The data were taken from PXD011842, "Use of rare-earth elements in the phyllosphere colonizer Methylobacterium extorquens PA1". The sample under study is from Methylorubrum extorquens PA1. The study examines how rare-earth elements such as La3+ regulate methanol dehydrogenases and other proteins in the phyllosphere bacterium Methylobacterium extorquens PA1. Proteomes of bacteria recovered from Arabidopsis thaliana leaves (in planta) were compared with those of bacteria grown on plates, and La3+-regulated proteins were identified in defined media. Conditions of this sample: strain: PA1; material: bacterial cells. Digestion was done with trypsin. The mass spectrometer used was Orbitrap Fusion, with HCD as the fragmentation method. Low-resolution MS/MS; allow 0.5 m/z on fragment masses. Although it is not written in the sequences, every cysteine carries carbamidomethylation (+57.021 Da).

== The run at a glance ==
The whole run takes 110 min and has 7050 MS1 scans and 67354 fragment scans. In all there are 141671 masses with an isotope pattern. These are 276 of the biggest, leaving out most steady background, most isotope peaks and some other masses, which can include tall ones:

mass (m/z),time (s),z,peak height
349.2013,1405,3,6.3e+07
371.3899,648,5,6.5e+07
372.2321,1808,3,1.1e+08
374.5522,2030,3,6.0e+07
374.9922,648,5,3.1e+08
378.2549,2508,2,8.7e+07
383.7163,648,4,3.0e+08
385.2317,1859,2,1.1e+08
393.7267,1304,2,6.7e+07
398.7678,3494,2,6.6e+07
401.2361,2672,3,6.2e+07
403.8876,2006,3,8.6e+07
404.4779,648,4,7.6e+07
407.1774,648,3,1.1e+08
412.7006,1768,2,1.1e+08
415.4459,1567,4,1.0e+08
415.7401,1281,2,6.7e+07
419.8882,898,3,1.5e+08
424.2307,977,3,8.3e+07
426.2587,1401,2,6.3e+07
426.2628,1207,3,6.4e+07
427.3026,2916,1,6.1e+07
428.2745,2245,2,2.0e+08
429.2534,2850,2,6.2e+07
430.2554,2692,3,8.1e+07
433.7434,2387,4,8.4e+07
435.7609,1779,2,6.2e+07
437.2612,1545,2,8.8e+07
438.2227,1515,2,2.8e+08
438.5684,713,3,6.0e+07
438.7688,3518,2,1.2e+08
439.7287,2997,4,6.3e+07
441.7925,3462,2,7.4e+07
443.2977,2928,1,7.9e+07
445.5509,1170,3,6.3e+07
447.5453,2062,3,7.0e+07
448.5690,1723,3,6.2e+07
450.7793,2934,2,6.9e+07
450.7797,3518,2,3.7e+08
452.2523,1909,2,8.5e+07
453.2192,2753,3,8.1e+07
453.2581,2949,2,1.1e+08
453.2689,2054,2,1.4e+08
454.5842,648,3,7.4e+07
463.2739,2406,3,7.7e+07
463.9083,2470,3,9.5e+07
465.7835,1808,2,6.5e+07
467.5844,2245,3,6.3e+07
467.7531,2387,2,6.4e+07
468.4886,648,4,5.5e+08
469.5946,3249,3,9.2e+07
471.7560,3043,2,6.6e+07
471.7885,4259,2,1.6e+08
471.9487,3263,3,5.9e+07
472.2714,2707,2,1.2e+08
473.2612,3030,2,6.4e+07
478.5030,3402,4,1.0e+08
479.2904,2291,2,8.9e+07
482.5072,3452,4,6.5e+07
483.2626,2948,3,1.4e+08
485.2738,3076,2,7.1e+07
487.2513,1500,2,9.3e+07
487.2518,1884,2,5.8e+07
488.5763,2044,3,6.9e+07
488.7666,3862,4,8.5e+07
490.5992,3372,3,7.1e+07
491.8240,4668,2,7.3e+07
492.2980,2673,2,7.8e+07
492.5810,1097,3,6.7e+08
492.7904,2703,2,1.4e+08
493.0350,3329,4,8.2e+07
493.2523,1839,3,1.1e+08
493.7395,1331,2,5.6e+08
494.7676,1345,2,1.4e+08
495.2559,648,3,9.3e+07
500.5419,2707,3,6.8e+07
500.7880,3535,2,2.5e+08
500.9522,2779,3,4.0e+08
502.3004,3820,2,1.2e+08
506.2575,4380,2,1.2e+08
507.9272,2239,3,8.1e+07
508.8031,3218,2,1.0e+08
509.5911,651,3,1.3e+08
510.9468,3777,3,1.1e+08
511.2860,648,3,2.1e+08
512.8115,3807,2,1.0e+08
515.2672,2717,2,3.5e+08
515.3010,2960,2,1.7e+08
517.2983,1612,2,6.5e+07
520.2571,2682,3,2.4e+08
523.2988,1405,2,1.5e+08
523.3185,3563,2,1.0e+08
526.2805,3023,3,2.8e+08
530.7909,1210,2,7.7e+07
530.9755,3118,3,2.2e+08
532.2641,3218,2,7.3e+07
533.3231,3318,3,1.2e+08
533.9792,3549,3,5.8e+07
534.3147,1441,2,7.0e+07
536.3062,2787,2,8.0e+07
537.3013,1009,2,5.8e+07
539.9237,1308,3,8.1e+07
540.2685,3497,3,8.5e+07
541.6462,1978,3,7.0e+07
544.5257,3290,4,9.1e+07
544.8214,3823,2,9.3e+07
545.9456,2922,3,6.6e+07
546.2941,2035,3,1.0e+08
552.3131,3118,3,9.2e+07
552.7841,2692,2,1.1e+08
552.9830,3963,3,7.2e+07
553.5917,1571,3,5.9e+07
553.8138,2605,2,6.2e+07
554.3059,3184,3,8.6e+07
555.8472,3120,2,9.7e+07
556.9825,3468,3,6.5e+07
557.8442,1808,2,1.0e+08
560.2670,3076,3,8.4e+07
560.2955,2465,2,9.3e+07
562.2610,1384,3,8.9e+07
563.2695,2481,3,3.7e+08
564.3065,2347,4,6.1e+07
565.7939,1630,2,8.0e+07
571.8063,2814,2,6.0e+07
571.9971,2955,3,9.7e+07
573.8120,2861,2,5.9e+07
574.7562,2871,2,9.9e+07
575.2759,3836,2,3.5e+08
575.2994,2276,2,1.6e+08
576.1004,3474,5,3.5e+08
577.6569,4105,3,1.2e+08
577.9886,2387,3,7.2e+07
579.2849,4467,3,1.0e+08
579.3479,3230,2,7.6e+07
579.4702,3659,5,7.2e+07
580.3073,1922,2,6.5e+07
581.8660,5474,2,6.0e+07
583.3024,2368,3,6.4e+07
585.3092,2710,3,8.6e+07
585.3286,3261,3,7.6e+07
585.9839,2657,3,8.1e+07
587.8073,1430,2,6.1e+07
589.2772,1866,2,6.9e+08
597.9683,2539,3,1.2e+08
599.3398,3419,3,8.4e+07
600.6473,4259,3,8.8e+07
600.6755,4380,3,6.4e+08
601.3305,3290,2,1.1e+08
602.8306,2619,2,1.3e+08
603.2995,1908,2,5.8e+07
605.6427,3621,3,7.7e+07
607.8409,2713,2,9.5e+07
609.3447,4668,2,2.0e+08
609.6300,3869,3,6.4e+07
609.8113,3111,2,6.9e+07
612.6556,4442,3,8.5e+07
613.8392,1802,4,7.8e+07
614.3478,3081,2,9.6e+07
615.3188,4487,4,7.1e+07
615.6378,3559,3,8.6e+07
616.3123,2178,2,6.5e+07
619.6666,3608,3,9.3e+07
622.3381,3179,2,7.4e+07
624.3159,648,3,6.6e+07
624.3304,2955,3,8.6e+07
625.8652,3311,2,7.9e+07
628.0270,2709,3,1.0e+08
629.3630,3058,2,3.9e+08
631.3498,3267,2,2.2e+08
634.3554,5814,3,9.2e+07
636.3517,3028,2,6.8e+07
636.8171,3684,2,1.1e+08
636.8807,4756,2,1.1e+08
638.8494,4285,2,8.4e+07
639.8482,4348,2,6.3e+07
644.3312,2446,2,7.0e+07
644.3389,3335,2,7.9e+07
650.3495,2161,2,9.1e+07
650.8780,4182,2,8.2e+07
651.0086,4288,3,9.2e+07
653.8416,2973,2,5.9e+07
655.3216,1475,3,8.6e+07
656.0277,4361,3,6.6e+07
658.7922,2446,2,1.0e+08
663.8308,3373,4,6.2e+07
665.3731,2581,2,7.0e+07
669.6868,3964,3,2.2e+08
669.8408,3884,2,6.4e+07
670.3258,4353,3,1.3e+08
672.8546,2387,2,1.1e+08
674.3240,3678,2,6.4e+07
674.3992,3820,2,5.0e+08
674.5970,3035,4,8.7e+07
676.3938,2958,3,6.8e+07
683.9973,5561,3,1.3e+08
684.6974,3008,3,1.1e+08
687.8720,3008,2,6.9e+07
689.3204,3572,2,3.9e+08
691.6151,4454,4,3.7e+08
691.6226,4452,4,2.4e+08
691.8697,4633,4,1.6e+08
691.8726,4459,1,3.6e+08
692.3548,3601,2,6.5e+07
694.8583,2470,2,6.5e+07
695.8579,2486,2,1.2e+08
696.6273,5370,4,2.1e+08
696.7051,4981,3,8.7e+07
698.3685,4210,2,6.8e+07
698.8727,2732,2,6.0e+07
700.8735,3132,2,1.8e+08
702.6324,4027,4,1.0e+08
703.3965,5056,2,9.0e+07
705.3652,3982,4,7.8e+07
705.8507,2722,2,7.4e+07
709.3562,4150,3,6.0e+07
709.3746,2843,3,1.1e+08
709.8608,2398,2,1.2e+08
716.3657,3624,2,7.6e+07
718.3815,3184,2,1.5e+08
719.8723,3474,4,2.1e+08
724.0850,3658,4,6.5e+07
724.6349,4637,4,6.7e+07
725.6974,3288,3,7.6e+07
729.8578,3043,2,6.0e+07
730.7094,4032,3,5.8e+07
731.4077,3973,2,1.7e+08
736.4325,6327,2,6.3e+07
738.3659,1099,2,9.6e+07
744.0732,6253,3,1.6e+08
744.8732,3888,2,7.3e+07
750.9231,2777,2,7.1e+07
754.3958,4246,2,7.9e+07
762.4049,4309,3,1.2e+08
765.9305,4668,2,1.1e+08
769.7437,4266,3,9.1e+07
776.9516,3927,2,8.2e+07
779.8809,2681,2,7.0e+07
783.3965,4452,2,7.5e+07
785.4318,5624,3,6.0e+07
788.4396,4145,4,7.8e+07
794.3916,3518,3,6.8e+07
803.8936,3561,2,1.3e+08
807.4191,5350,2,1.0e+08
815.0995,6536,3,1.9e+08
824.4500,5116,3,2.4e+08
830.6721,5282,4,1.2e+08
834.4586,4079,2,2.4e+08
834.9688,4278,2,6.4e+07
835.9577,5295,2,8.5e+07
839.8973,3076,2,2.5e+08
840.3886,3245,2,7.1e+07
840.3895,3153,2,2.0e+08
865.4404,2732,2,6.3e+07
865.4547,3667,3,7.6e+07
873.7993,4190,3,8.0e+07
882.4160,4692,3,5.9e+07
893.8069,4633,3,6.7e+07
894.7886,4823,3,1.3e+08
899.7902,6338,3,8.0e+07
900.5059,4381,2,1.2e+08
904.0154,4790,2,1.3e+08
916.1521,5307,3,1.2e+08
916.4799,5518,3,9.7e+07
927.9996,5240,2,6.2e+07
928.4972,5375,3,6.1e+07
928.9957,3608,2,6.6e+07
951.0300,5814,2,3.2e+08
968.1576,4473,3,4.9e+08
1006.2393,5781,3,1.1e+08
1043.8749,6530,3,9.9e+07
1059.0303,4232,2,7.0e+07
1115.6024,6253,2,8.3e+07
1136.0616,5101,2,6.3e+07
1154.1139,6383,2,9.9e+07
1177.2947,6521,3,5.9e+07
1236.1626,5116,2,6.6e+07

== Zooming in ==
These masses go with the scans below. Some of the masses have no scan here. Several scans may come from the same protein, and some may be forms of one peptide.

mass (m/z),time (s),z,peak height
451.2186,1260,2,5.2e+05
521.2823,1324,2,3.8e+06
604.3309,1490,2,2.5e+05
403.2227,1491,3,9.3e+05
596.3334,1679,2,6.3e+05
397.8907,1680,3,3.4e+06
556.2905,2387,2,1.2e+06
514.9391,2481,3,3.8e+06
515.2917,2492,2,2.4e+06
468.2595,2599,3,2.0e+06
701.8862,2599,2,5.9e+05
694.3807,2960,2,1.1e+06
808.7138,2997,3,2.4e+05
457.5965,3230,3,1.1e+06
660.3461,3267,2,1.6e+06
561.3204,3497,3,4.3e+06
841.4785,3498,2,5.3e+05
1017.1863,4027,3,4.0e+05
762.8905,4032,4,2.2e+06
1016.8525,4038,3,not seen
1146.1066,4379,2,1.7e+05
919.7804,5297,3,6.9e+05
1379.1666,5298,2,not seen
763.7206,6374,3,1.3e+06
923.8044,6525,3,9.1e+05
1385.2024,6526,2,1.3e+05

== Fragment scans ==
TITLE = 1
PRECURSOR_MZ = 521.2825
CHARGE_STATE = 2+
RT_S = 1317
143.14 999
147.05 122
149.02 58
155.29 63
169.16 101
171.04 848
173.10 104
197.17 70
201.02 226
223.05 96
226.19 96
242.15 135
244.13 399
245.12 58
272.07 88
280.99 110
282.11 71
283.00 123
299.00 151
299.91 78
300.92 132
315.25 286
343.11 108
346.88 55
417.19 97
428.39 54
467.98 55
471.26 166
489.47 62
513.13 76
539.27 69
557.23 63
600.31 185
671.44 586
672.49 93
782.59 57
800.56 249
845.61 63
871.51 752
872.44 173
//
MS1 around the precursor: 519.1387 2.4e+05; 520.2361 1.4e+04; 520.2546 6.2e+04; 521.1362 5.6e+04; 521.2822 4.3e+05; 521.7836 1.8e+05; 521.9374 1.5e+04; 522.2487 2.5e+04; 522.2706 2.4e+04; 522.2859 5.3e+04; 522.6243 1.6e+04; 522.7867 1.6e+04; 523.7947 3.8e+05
Interpreted peaks: y1 147.05; y2 244.13; y3 315.25; y5 471.26; y6 600.31; y6 2+ 300.92; y7 671.44; y8 800.56; y9 871.51; b2 171.04; b3 242.15; y2-H2O 226.19; y8-H2O 782.59; a2 143.14; a4 343.11; y7 13C 672.49; y9 13C 872.44
Rank 1: AVAEAEGVAPK
Confidence in the match: 99%
Close rivals: nothing close

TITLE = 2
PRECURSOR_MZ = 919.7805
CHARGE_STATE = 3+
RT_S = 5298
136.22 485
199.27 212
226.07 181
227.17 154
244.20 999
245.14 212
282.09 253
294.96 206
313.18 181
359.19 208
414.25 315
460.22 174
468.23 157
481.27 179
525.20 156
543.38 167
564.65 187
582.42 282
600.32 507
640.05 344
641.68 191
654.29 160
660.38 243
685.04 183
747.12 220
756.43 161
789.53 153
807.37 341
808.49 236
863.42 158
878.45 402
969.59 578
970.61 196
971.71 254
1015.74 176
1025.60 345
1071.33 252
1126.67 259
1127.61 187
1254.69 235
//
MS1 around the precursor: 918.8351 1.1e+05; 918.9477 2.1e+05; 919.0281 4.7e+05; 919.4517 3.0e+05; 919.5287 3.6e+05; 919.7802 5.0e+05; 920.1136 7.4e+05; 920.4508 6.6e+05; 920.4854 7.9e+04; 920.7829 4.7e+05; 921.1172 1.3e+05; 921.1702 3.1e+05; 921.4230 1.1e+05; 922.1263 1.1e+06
Interpreted peaks: y2 244.20; y3 359.19; y4 460.22; y6 660.38; y7 807.37; y8 878.45; y9 1025.60; y10 1126.67; y12 1254.69; b6 600.32; y7-H2O 789.53; b5-H2O 481.27; b9-H2O 863.42; Imm-Y 136.22; y10 13C 1127.61
Rank 1: VSPSQTPALADADSYGATFAFTVTDPK
Confidence in the match: 90%
Close rivals: nothing close

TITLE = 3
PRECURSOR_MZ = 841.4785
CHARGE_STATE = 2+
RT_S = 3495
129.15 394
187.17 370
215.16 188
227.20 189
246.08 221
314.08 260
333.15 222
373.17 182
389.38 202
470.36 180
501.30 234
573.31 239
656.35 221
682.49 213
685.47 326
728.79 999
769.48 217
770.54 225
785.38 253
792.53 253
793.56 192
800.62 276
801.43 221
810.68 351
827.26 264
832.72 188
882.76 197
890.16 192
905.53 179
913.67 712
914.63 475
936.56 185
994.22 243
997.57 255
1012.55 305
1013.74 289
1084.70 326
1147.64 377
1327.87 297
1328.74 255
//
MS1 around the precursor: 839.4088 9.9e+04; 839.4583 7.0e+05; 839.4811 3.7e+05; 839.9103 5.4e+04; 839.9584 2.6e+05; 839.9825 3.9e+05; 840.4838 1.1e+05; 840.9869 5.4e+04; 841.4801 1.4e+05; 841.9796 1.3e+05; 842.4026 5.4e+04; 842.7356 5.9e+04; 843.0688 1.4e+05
Interpreted peaks: y5 501.30; y7 685.47; y8 800.62; y9 913.67; y10 1012.55; y13 1327.87; y14 2+ 728.79; y15 2+ 785.38; b2 227.20; b4 470.36; b7 769.48; b8 882.76; b9 997.57; p-H2O 2+ 832.72; y9 13C 914.63; y13 13C 1328.74
Rank 1: ILKDEAVIDIATAGPR
Confidence in the match: 99%
Close rivals: nothing close

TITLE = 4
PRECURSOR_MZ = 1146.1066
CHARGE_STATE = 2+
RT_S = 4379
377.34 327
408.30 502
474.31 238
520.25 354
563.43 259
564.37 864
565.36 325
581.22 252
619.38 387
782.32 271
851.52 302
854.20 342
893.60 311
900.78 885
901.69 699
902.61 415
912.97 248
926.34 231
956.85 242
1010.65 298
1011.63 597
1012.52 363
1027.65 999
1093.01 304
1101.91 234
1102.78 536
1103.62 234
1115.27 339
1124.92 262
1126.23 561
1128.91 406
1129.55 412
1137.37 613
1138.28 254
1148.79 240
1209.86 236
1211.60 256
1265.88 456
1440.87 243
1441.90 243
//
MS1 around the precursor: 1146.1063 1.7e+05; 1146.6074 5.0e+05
Interpreted peaks: y3 408.30; y5 564.37; y8 851.52; b9 1027.65; b14 1440.87; b7-NH3 782.32; b9-NH3 1010.65; p-H2O 2+ 1137.37; y5 13C 565.36; b14 13C 1441.90
Rank 1: VLFEGRPLDGASVVATDGVNFK
Confidence in the match: 90%
Close rivals: nothing close

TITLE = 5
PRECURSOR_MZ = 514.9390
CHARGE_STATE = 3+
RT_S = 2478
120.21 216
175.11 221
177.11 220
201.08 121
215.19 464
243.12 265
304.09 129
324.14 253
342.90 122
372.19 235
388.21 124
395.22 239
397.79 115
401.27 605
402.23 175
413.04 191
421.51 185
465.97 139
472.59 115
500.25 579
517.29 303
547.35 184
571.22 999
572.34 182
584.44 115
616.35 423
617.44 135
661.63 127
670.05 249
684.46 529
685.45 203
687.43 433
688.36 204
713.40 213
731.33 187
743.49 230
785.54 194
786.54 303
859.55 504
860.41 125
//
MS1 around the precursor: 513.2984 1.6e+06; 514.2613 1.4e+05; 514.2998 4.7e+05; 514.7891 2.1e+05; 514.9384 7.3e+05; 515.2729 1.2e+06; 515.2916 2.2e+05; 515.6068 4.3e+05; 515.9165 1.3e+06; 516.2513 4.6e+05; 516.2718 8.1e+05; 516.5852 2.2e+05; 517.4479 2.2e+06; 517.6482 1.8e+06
Interpreted peaks: y1 175.11; y2 304.09; y3 401.27; y3 2+ 201.08; y4 500.25; y5 571.22; y6 684.46; y6 2+ 342.90; y12 2+ 670.05; y13 2+ 743.49; b5 547.35; b7 731.33; b8 859.55; a2 177.11; Imm-F 120.21; y3 13C 402.23; y5 13C 572.34; y6 13C 685.45; b8 13C 860.41
Rank 1: GFARDPSQIAVPER
Confidence in the match: 99%
Close rivals: nothing close

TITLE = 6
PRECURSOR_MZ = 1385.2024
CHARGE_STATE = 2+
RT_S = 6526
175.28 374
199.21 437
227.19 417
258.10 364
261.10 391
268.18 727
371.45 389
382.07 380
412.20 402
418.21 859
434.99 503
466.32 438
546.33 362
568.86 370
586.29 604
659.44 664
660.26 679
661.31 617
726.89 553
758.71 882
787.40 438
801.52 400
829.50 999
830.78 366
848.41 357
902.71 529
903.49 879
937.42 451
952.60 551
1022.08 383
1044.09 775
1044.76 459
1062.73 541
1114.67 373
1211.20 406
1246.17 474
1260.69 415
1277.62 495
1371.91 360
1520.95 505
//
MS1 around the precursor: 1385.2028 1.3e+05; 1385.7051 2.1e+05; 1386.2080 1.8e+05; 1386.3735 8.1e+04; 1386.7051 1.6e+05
Interpreted peaks: y1 175.28; y3 418.21; y4 546.33; y5 659.44; y7 829.50; y10 1114.67; b2 227.19; b9-H2O 952.60; a2 199.21
Rank 1: IIATVDDLEALAEDDAADVAVLQGWR
Confidence in the match: 90%
Close rivals: nothing close

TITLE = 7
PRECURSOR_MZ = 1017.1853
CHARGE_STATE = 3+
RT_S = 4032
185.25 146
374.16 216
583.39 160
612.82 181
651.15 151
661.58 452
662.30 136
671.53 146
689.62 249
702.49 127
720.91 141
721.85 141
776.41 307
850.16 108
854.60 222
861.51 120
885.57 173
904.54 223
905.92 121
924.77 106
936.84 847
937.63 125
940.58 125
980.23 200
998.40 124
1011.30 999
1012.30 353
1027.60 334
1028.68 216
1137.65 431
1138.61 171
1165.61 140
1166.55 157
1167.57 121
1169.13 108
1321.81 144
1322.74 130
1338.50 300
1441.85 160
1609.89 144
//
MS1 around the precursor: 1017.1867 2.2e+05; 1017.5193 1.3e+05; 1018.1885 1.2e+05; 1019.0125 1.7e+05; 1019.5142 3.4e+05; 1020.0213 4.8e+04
Interpreted peaks: y3 374.16; y6 689.62; y7 776.41; y8 904.54; y10 1165.61; y10 2+ 583.39; y12 1321.81; y12 2+ 661.58; b6 702.49; b9 1027.60; b13 2+ 671.53; b14 2+ 720.91; b26 2+ 1338.50; a2 185.25; b9 13C 1028.68; y12 13C 1322.74
Rank 1: VLFEGRPLDGASVVATDGVNFKSEADQAR as its M+1 isotope
Confidence in the match: 90%
Close rivals: nothing close

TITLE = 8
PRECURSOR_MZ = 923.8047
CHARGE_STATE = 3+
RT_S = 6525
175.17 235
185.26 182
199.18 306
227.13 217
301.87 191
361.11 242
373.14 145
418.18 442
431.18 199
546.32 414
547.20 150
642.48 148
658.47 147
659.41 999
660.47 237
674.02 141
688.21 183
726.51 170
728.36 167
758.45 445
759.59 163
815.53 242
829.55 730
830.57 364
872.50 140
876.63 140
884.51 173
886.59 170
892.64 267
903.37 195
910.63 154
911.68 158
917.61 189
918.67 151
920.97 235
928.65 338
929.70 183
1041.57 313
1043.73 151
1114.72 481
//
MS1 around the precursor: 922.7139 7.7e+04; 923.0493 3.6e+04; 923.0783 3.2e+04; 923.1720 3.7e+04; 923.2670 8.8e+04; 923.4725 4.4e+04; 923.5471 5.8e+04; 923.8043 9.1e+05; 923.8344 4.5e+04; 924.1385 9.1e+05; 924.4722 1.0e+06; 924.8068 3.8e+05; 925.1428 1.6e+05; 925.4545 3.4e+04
Same neutral mass as scan 6, at another charge and at about the same time. The peaks in common include that scan's b2, y1, y3, y4, y5, y7 and y10.
Interpreted peaks: y1 175.17; y2 361.11; y3 418.18; y4 546.32; y5 659.41; y6 758.45; y7 829.55; y8 928.65; y9 1043.73; y10 1114.72; b2 227.13; b7 728.36; b10 1041.57; y8-H2O 910.63; b14-H2O 2+ 726.51; a2 199.18; y4 13C 547.20; y5 13C 660.47; y6 13C 759.59; y7 13C 830.57; y8 13C 929.70
Rank 1: IIATVDDLEALAEDDAADVAVLQGWR
Confidence in the match: 99%
Close rivals: nothing close

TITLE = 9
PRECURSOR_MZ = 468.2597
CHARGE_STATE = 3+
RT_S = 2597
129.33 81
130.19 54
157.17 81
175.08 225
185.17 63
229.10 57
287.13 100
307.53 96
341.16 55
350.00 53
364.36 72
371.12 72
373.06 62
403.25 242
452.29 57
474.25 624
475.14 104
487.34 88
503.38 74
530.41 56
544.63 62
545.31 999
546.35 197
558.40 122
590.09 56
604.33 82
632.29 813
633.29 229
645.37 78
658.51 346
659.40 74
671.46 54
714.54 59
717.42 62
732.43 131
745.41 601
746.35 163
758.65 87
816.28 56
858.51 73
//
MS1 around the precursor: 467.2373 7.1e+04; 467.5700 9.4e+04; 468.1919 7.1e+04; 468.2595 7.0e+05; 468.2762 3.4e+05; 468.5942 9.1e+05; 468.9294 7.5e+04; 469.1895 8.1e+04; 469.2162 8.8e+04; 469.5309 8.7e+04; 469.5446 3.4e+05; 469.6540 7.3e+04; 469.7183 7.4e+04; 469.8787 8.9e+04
Interpreted peaks: y1 175.08; y3 403.25; y4 474.25; y5 545.31; y12 2+ 658.51; b5 503.38; b6 632.29; b7 745.41; b8 858.51; y1-H2O 157.17; y2-NH3 287.13; b7-H2O 2+ 364.36; a6 604.33; y4 13C 475.14; y5 13C 546.35; b6 13C 633.29; b7 13C 746.35
Rank 1: SRTGTEILAAVER
Confidence in the match: 99%
Close rivals: nothing close

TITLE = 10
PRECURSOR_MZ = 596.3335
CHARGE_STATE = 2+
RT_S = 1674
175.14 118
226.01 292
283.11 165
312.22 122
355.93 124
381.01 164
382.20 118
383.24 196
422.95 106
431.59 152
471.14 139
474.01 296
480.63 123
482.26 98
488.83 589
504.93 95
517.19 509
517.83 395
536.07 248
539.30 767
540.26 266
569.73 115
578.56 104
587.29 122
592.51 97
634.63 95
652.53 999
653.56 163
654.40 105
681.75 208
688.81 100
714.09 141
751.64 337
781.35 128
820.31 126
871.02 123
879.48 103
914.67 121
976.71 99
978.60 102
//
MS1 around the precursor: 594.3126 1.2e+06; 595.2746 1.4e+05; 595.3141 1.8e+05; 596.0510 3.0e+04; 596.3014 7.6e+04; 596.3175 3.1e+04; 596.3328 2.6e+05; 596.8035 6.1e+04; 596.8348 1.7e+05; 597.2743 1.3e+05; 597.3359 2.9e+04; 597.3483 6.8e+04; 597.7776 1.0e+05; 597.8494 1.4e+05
Interpreted peaks: y1 175.14; y2 312.22; y3 383.24; y4 482.26; y5 539.30; y6 652.53; y7 751.64; y8 879.48; y9 976.71; y9 2+ 488.83; y10 2+ 517.19; p-H2O 2+ 587.29; y6 13C 653.56
Rank 1: SAGPQVLGVAHR
Confidence in the match: 99%
Close rivals: nothing close

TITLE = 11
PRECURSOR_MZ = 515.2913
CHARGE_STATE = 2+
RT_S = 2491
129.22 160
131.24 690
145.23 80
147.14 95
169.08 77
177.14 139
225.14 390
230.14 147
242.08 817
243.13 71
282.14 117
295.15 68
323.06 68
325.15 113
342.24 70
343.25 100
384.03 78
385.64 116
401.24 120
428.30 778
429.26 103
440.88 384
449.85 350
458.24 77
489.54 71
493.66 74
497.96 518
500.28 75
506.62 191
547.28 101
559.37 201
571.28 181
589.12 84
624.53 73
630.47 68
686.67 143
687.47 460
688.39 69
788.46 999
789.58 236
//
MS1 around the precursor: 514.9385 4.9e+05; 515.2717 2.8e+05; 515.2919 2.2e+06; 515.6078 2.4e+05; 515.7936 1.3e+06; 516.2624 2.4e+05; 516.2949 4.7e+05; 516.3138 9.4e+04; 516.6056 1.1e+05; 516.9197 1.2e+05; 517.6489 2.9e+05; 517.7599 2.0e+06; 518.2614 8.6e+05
Interpreted peaks: y1 147.14; y4 428.30; y5 559.37; y6 630.47; y7 687.47; y8 788.46; b2 242.08; b3 343.25; y1-H2O 129.22; b2-NH3 225.14; b3-H2O 325.15; p-H2O 2+ 506.62; y4 13C 429.26; y7 13C 688.39; y8 13C 789.58
Rank 1: LQTGAMPALK
Confidence in the match: 99%
Close rivals: nothing close

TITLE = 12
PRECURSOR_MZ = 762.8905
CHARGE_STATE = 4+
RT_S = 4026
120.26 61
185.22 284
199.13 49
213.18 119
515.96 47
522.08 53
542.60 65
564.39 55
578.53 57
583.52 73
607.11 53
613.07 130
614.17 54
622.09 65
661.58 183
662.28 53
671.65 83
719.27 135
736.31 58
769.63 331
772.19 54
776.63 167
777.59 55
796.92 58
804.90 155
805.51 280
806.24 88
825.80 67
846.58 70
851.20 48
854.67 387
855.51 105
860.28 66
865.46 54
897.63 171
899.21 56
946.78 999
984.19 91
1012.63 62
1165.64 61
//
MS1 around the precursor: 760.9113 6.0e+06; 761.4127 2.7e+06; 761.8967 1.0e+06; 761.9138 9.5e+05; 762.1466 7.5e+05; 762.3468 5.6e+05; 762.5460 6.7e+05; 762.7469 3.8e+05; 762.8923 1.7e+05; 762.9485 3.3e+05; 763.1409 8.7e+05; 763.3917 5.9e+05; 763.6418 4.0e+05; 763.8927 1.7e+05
Interpreted peaks: y7 776.63; y10 1165.64; y10 2+ 583.52; y12 2+ 661.58; y13 2+ 719.27; y14 2+ 769.63; y15 2+ 804.90; y16 2+ 854.67; y28 3+ 984.19; b2 213.18; b11 2+ 578.53; b12 2+ 622.09; b13 2+ 671.65; b12-H2O 2+ 613.07; a2 185.22; Imm-F 120.26; y7 13C 777.59
Rank 1: VLFEGRPLDGASVVATDGVNFKSEADQAR
Confidence in the match: 90%
Close rivals: nothing close

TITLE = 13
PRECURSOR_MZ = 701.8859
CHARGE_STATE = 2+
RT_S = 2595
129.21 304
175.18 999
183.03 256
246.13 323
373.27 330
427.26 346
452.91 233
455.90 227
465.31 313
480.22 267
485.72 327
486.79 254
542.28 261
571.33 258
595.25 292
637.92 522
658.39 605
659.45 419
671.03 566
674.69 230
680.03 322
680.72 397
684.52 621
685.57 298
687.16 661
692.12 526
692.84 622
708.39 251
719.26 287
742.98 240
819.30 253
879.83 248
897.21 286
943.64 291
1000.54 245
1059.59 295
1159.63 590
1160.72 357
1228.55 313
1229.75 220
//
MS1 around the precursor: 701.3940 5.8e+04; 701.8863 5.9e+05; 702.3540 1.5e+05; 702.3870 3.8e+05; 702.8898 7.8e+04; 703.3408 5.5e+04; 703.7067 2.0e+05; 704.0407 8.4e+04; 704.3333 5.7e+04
Interpreted peaks: y1 175.18; y6 658.39; y11 1159.63; b7 2+ 373.27; b9 2+ 465.31; b10 1000.54; b12 1228.55; y11-H2O 2+ 571.33; p-H2O 2+ 692.84; y11 13C 1160.72
Rank 1: SRTGTEILAAVER
Confidence in the match: 90%
Close rivals: nothing close

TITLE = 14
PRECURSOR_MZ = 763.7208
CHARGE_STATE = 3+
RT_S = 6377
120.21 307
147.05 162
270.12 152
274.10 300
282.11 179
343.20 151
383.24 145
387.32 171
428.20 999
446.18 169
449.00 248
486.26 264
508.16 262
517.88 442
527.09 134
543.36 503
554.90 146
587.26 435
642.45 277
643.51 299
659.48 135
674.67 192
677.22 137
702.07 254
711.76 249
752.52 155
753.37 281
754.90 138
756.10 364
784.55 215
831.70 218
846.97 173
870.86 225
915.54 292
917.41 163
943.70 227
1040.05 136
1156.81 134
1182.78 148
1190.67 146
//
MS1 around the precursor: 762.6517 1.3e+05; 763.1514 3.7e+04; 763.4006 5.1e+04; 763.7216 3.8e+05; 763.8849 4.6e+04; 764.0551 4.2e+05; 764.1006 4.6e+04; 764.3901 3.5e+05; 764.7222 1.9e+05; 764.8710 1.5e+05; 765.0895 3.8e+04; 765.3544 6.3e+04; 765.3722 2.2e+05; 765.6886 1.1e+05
Interpreted peaks: y1 147.05; y4 428.20; y5 543.36; y6 642.45; y8 915.54; y11 1190.67; y13 2+ 702.07; y16 2+ 831.70; b2 274.10; b3 387.32; b12-H2O 2+ 643.51; Imm-F 120.21
Rank 1: LCLIQMAGPDGFACLVDPLAK
Confidence in the match: 99%
Close rivals: nothing close

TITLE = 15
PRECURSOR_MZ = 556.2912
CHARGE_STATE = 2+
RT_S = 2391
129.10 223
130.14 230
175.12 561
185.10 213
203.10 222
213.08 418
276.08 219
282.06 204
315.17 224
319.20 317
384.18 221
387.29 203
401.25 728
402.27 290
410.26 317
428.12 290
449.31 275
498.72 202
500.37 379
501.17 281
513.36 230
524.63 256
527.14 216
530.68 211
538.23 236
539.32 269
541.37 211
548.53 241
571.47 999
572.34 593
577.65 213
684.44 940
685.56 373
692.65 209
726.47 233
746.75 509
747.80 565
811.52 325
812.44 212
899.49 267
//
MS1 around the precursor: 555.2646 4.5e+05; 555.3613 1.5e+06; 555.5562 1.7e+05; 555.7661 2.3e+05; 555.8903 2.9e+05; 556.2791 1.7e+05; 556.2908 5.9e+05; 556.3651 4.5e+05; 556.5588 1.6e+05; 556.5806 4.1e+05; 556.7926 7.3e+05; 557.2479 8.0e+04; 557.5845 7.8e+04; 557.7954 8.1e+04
Compared with scan 5, the neutral mass is about 431.23 Da lighter. Recurring here: that scan's y1, y3, y4, y5 and y6. Shifted by that mass: that scan's b8 to 428.12 (b4 here).
Interpreted peaks: y1 175.12; y3 401.25; y4 500.37; y5 571.47; y6 684.44; y7 812.44; y8 899.49; y9 2+ 498.72; b2 213.08; b4 428.12; b5 541.37; y3-NH3 384.18; b3-H2O 282.06; b4-H2O 410.26; a2 185.10; y6 13C 685.56
Rank 1: DPSQIAVPER
Confidence in the match: 99%
Close rivals: nothing close

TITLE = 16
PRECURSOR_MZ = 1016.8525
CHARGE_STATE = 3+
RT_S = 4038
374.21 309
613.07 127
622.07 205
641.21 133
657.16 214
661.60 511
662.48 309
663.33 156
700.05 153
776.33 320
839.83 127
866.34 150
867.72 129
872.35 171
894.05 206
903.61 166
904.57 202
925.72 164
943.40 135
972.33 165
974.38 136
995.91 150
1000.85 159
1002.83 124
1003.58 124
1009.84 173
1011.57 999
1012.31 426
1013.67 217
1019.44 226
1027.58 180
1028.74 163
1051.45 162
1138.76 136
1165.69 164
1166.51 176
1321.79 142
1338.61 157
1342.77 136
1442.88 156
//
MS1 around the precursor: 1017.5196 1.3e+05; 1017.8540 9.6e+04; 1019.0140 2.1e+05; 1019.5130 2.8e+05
Same neutral mass as scan 12, in a different charge state and at about the same time. The peaks in common include that scan's b12 2+, y7, y10 and y12 2+.
Interpreted peaks: y3 374.21; y7 776.33; y8 904.57; y9 1051.45; y10 1165.69; y12 1321.79; y12 2+ 661.60; y20 2+ 1011.57; b9 1027.58; b12 2+ 622.07; b26 2+ 1338.61
Rank 1: VLFEGRPLDGASVVATDGVNFKSEADQAR
Confidence in the match: 90%
Close rivals: nothing close

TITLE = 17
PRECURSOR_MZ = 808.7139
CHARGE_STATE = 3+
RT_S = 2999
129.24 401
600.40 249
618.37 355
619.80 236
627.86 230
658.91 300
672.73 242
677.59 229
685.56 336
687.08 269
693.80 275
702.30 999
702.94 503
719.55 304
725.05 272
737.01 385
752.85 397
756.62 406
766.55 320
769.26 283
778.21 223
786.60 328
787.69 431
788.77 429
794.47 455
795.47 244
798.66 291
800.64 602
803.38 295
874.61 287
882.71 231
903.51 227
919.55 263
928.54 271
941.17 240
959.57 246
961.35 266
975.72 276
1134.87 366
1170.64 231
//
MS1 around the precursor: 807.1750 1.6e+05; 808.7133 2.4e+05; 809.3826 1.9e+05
Interpreted peaks: -
Rank 1: no peptide assigned

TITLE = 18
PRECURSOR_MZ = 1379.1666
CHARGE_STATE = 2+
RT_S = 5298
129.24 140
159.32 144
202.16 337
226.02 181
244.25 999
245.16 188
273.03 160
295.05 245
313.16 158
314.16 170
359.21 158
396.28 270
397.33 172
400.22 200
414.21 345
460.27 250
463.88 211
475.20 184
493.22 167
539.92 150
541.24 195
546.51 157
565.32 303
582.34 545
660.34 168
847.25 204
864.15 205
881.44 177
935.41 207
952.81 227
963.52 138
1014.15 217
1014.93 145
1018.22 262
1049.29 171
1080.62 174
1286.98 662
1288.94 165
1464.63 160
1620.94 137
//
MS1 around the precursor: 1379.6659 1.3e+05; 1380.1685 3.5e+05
Same neutral mass as scan 2, at another charge and at about the same time. Recurring here: that scan's y2, y3, y4 and y6.
Interpreted peaks: y2 244.25; y3 359.21; y4 460.27; y6 660.34; b9 881.44; b10 952.81; y1-H2O 129.24; y5-H2O 541.24; b6-H2O 582.34; b10-NH3 935.41; a2 159.32
Rank 1: VSPSQTPALADADSYGATFAFTVTDPK
Confidence in the match: 60%
Close rivals: nothing close

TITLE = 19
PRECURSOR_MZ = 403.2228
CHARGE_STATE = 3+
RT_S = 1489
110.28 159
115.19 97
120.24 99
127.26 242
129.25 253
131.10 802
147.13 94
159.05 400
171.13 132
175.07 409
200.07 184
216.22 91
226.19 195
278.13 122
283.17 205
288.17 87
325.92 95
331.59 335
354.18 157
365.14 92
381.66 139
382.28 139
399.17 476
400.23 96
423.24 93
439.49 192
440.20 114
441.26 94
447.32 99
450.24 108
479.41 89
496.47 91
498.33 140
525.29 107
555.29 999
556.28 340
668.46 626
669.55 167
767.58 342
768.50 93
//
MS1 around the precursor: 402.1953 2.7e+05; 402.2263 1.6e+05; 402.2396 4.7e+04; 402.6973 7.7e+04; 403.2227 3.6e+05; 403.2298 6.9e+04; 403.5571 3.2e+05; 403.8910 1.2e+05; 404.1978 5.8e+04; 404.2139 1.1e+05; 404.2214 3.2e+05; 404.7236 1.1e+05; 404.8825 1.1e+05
Interpreted peaks: y1 175.07; y3 399.17; y3 2+ 200.07; y4 498.33; y5 555.29; y5 2+ 278.13; y6 668.46; y7 767.58; y9 3+ 331.59; y10 2+ 525.29; b2 159.05; b3 216.22; b5-H2O 423.24; a2 131.10; y3 13C 400.23; y5 13C 556.28; y6 13C 669.55; y7 13C 768.50
Rank 1: SAGPQVLGVSHR
Confidence in the match: 99%
Close rivals: nothing close

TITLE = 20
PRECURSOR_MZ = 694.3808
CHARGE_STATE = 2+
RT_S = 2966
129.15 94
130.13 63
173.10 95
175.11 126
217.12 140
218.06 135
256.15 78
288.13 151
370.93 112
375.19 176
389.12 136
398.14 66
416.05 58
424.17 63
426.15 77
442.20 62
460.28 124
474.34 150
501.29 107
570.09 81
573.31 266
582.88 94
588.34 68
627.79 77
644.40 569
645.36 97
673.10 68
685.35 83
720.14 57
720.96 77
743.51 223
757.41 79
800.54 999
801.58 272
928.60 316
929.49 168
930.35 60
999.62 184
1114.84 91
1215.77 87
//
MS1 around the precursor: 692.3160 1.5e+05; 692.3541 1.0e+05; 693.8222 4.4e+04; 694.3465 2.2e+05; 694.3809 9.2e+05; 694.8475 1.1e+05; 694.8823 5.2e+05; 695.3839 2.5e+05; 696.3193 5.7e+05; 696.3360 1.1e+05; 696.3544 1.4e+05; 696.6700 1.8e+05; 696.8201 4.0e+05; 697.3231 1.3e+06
Interpreted peaks: y1 175.11; y2 288.13; y3 375.19; y4 474.34; y5 573.31; y6 644.40; y7 743.51; y8 800.54; y9 928.60; y10 999.62; y11 1114.84; y12 1215.77; b2 173.10; b4 389.12; b5 460.28; b6 588.34; b7 645.36; b3-H2O 256.15; b5-H2O 442.20; p-H2O 2+ 685.35; y8 13C 801.58; y9 13C 929.49
Rank 1: ATTDAQGVAVVSLR
Confidence in the match: 99%
Close rivals: nothing close

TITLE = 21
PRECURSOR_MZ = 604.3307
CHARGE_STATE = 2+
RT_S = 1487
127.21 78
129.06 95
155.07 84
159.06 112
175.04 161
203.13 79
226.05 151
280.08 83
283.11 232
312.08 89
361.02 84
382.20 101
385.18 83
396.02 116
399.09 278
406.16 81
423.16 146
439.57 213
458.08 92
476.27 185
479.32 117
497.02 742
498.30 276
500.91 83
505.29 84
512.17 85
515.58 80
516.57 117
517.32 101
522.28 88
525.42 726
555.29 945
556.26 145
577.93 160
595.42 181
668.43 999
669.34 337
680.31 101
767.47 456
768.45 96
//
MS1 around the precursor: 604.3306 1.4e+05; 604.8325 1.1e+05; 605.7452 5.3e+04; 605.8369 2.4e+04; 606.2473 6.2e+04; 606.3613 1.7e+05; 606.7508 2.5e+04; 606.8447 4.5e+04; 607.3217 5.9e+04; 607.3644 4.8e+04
The same neutral mass as scan 19, at another charge and at about the same time. The peaks in common include that scan's b2, y1, y3, y4, y5, y6, y7 and y10 2+.
Interpreted peaks: y1 175.04; y2 312.08; y3 399.09; y4 498.30; y5 555.29; y6 668.43; y7 767.47; y9 2+ 497.02; y10 2+ 525.42; b2 159.06; y3-NH3 382.20; b5-H2O 423.16; b6-H2O 522.28; p-H2O 2+ 595.42; y5 13C 556.26; y6 13C 669.34; y7 13C 768.45
Rank 1: SAGPQVLGVSHR
Confidence in the match: 99%
Close rivals: nothing close

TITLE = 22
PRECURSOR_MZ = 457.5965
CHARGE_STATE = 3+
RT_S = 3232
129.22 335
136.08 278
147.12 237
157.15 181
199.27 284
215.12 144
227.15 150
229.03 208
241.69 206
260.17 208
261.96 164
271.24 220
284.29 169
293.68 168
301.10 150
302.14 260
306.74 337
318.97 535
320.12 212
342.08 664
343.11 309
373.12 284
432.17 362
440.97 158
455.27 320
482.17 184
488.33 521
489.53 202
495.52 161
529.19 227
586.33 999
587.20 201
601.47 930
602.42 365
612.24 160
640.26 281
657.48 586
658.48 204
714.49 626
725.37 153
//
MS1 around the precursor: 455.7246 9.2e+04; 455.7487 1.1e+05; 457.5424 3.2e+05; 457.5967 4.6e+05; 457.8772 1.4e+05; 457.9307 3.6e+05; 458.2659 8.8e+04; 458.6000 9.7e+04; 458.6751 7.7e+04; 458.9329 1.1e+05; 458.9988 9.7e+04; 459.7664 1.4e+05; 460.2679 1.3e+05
Interpreted peaks: y1 147.12; y2 260.17; y4 488.33; y5 601.47; y6 714.49; b3 301.10; b6 529.19; b7 586.33; b7 2+ 293.68; y1-H2O 129.22; b2-NH3 227.15; b7 13C 587.20; y5 13C 602.42
Rank 1: SRGGGNGALIDLLK
Confidence in the match: 99%
Close rivals: nothing close

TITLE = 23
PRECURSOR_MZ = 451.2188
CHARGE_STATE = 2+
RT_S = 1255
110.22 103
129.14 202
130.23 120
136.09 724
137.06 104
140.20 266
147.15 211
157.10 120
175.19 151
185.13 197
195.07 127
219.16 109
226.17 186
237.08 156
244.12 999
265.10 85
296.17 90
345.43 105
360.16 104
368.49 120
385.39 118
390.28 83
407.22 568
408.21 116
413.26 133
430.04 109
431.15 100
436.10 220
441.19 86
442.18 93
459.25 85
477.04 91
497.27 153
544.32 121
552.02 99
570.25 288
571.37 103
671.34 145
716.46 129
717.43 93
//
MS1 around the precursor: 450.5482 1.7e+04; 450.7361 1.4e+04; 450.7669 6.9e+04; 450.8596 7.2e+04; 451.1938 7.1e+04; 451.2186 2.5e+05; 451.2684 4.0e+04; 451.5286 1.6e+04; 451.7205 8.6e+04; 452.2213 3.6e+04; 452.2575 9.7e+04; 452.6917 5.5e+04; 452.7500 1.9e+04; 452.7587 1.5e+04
Interpreted peaks: y1 147.15; y2 244.12; y3 407.22; y4 570.25; y5 671.34; y1-H2O 129.14; y2-H2O 226.17; p-H2O 2+ 442.18; Imm-Y 136.09; y3 13C 408.21; y4 13C 571.37
Rank 1: ETTYYPK
Confidence in the match: 99%
Close rivals: nothing close

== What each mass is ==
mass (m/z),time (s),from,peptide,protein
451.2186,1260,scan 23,ETTYYPK,rnd
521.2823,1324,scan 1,AVAEAEGVAPK,rnd
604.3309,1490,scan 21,SAGPQVLGVSHR,"a variant or close relative of Putative ABC-type Co2+ transport system, periplasmic component (B7KRY6)"
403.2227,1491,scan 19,SAGPQVLGVSHR,"a variant or close relative of Putative ABC-type Co2+ transport system, periplasmic component (B7KRY6)"
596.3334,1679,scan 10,SAGPQVLGVAHR,"Putative ABC-type Co2+ transport system, periplasmic component (B7KRY6)"
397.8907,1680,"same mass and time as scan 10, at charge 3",SAGPQVLGVAHR,"Putative ABC-type Co2+ transport system, periplasmic component (B7KRY6)"
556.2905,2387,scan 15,DPSQIAVPER,rnd
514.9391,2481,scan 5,GFARDPSQIAVPER,rnd
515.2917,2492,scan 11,LQTGAMPALK,"Putative ABC-type Co2+ transport system, periplasmic component (B7KRY6)"
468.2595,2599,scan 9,SRTGTEILAAVER,rnd
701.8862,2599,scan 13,SRTGTEILAAVER,rnd
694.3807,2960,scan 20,ATTDAQGVAVVSLR,"a variant or close relative of Putative ABC-type Co2+ transport system, periplasmic component (B7KRY6)"
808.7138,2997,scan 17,unlabelled,-
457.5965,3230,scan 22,SRGGGNGALIDLLK,rnd
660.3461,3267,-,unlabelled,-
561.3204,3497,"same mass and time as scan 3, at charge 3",ILKDEAVIDIATAGPR,rnd
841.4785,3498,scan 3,ILKDEAVIDIATAGPR,rnd
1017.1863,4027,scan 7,VLFEGRPLDGASVVATDGVNFKSEADQAR as its M+1 isotope,"Putative ABC-type Co2+ transport system, periplasmic component (B7KRY6)"
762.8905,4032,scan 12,VLFEGRPLDGASVVATDGVNFKSEADQAR,"Putative ABC-type Co2+ transport system, periplasmic component (B7KRY6)"
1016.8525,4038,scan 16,VLFEGRPLDGASVVATDGVNFKSEADQAR,"Putative ABC-type Co2+ transport system, periplasmic component (B7KRY6)"
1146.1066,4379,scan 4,VLFEGRPLDGASVVATDGVNFK,"Putative ABC-type Co2+ transport system, periplasmic component (B7KRY6)"
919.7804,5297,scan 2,VSPSQTPALADADSYGATFAFTVTDPK,"Putative ABC-type Co2+ transport system, periplasmic component (B7KRY6)"
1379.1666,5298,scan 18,VSPSQTPALADADSYGATFAFTVTDPK (uncertain),"Putative ABC-type Co2+ transport system, periplasmic component (B7KRY6), if the peptide is right"
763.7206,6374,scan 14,LCLIQMAGPDGFACLVDPLAK,rnd
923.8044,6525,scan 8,IIATVDDLEALAEDDAADVAVLQGWR,rnd
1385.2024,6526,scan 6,IIATVDDLEALAEDDAADVAVLQGWR,rnd

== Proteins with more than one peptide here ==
- Scans 1, 3, 5, 6, 8, 9, 13, 14, 15, 22 and 23: 9 peptides of Ribonuclease D (rnd, A0A2N9AQ72, Methylorubrum extorquens). These scans cover residues 32-59, 237-252, 270-296, 299-312 and 317-353 of its 384 residues.
- Scans 2, 4, 7, 10, 11, 12, 16, 19, 20 and 21: 7 peptides of Putative ABC-type Co2+ transport system, periplasmic component (Mchl_1473, B7KRY6, Methylorubrum extorquens) or of its close relatives. Scan 18 may belong here too.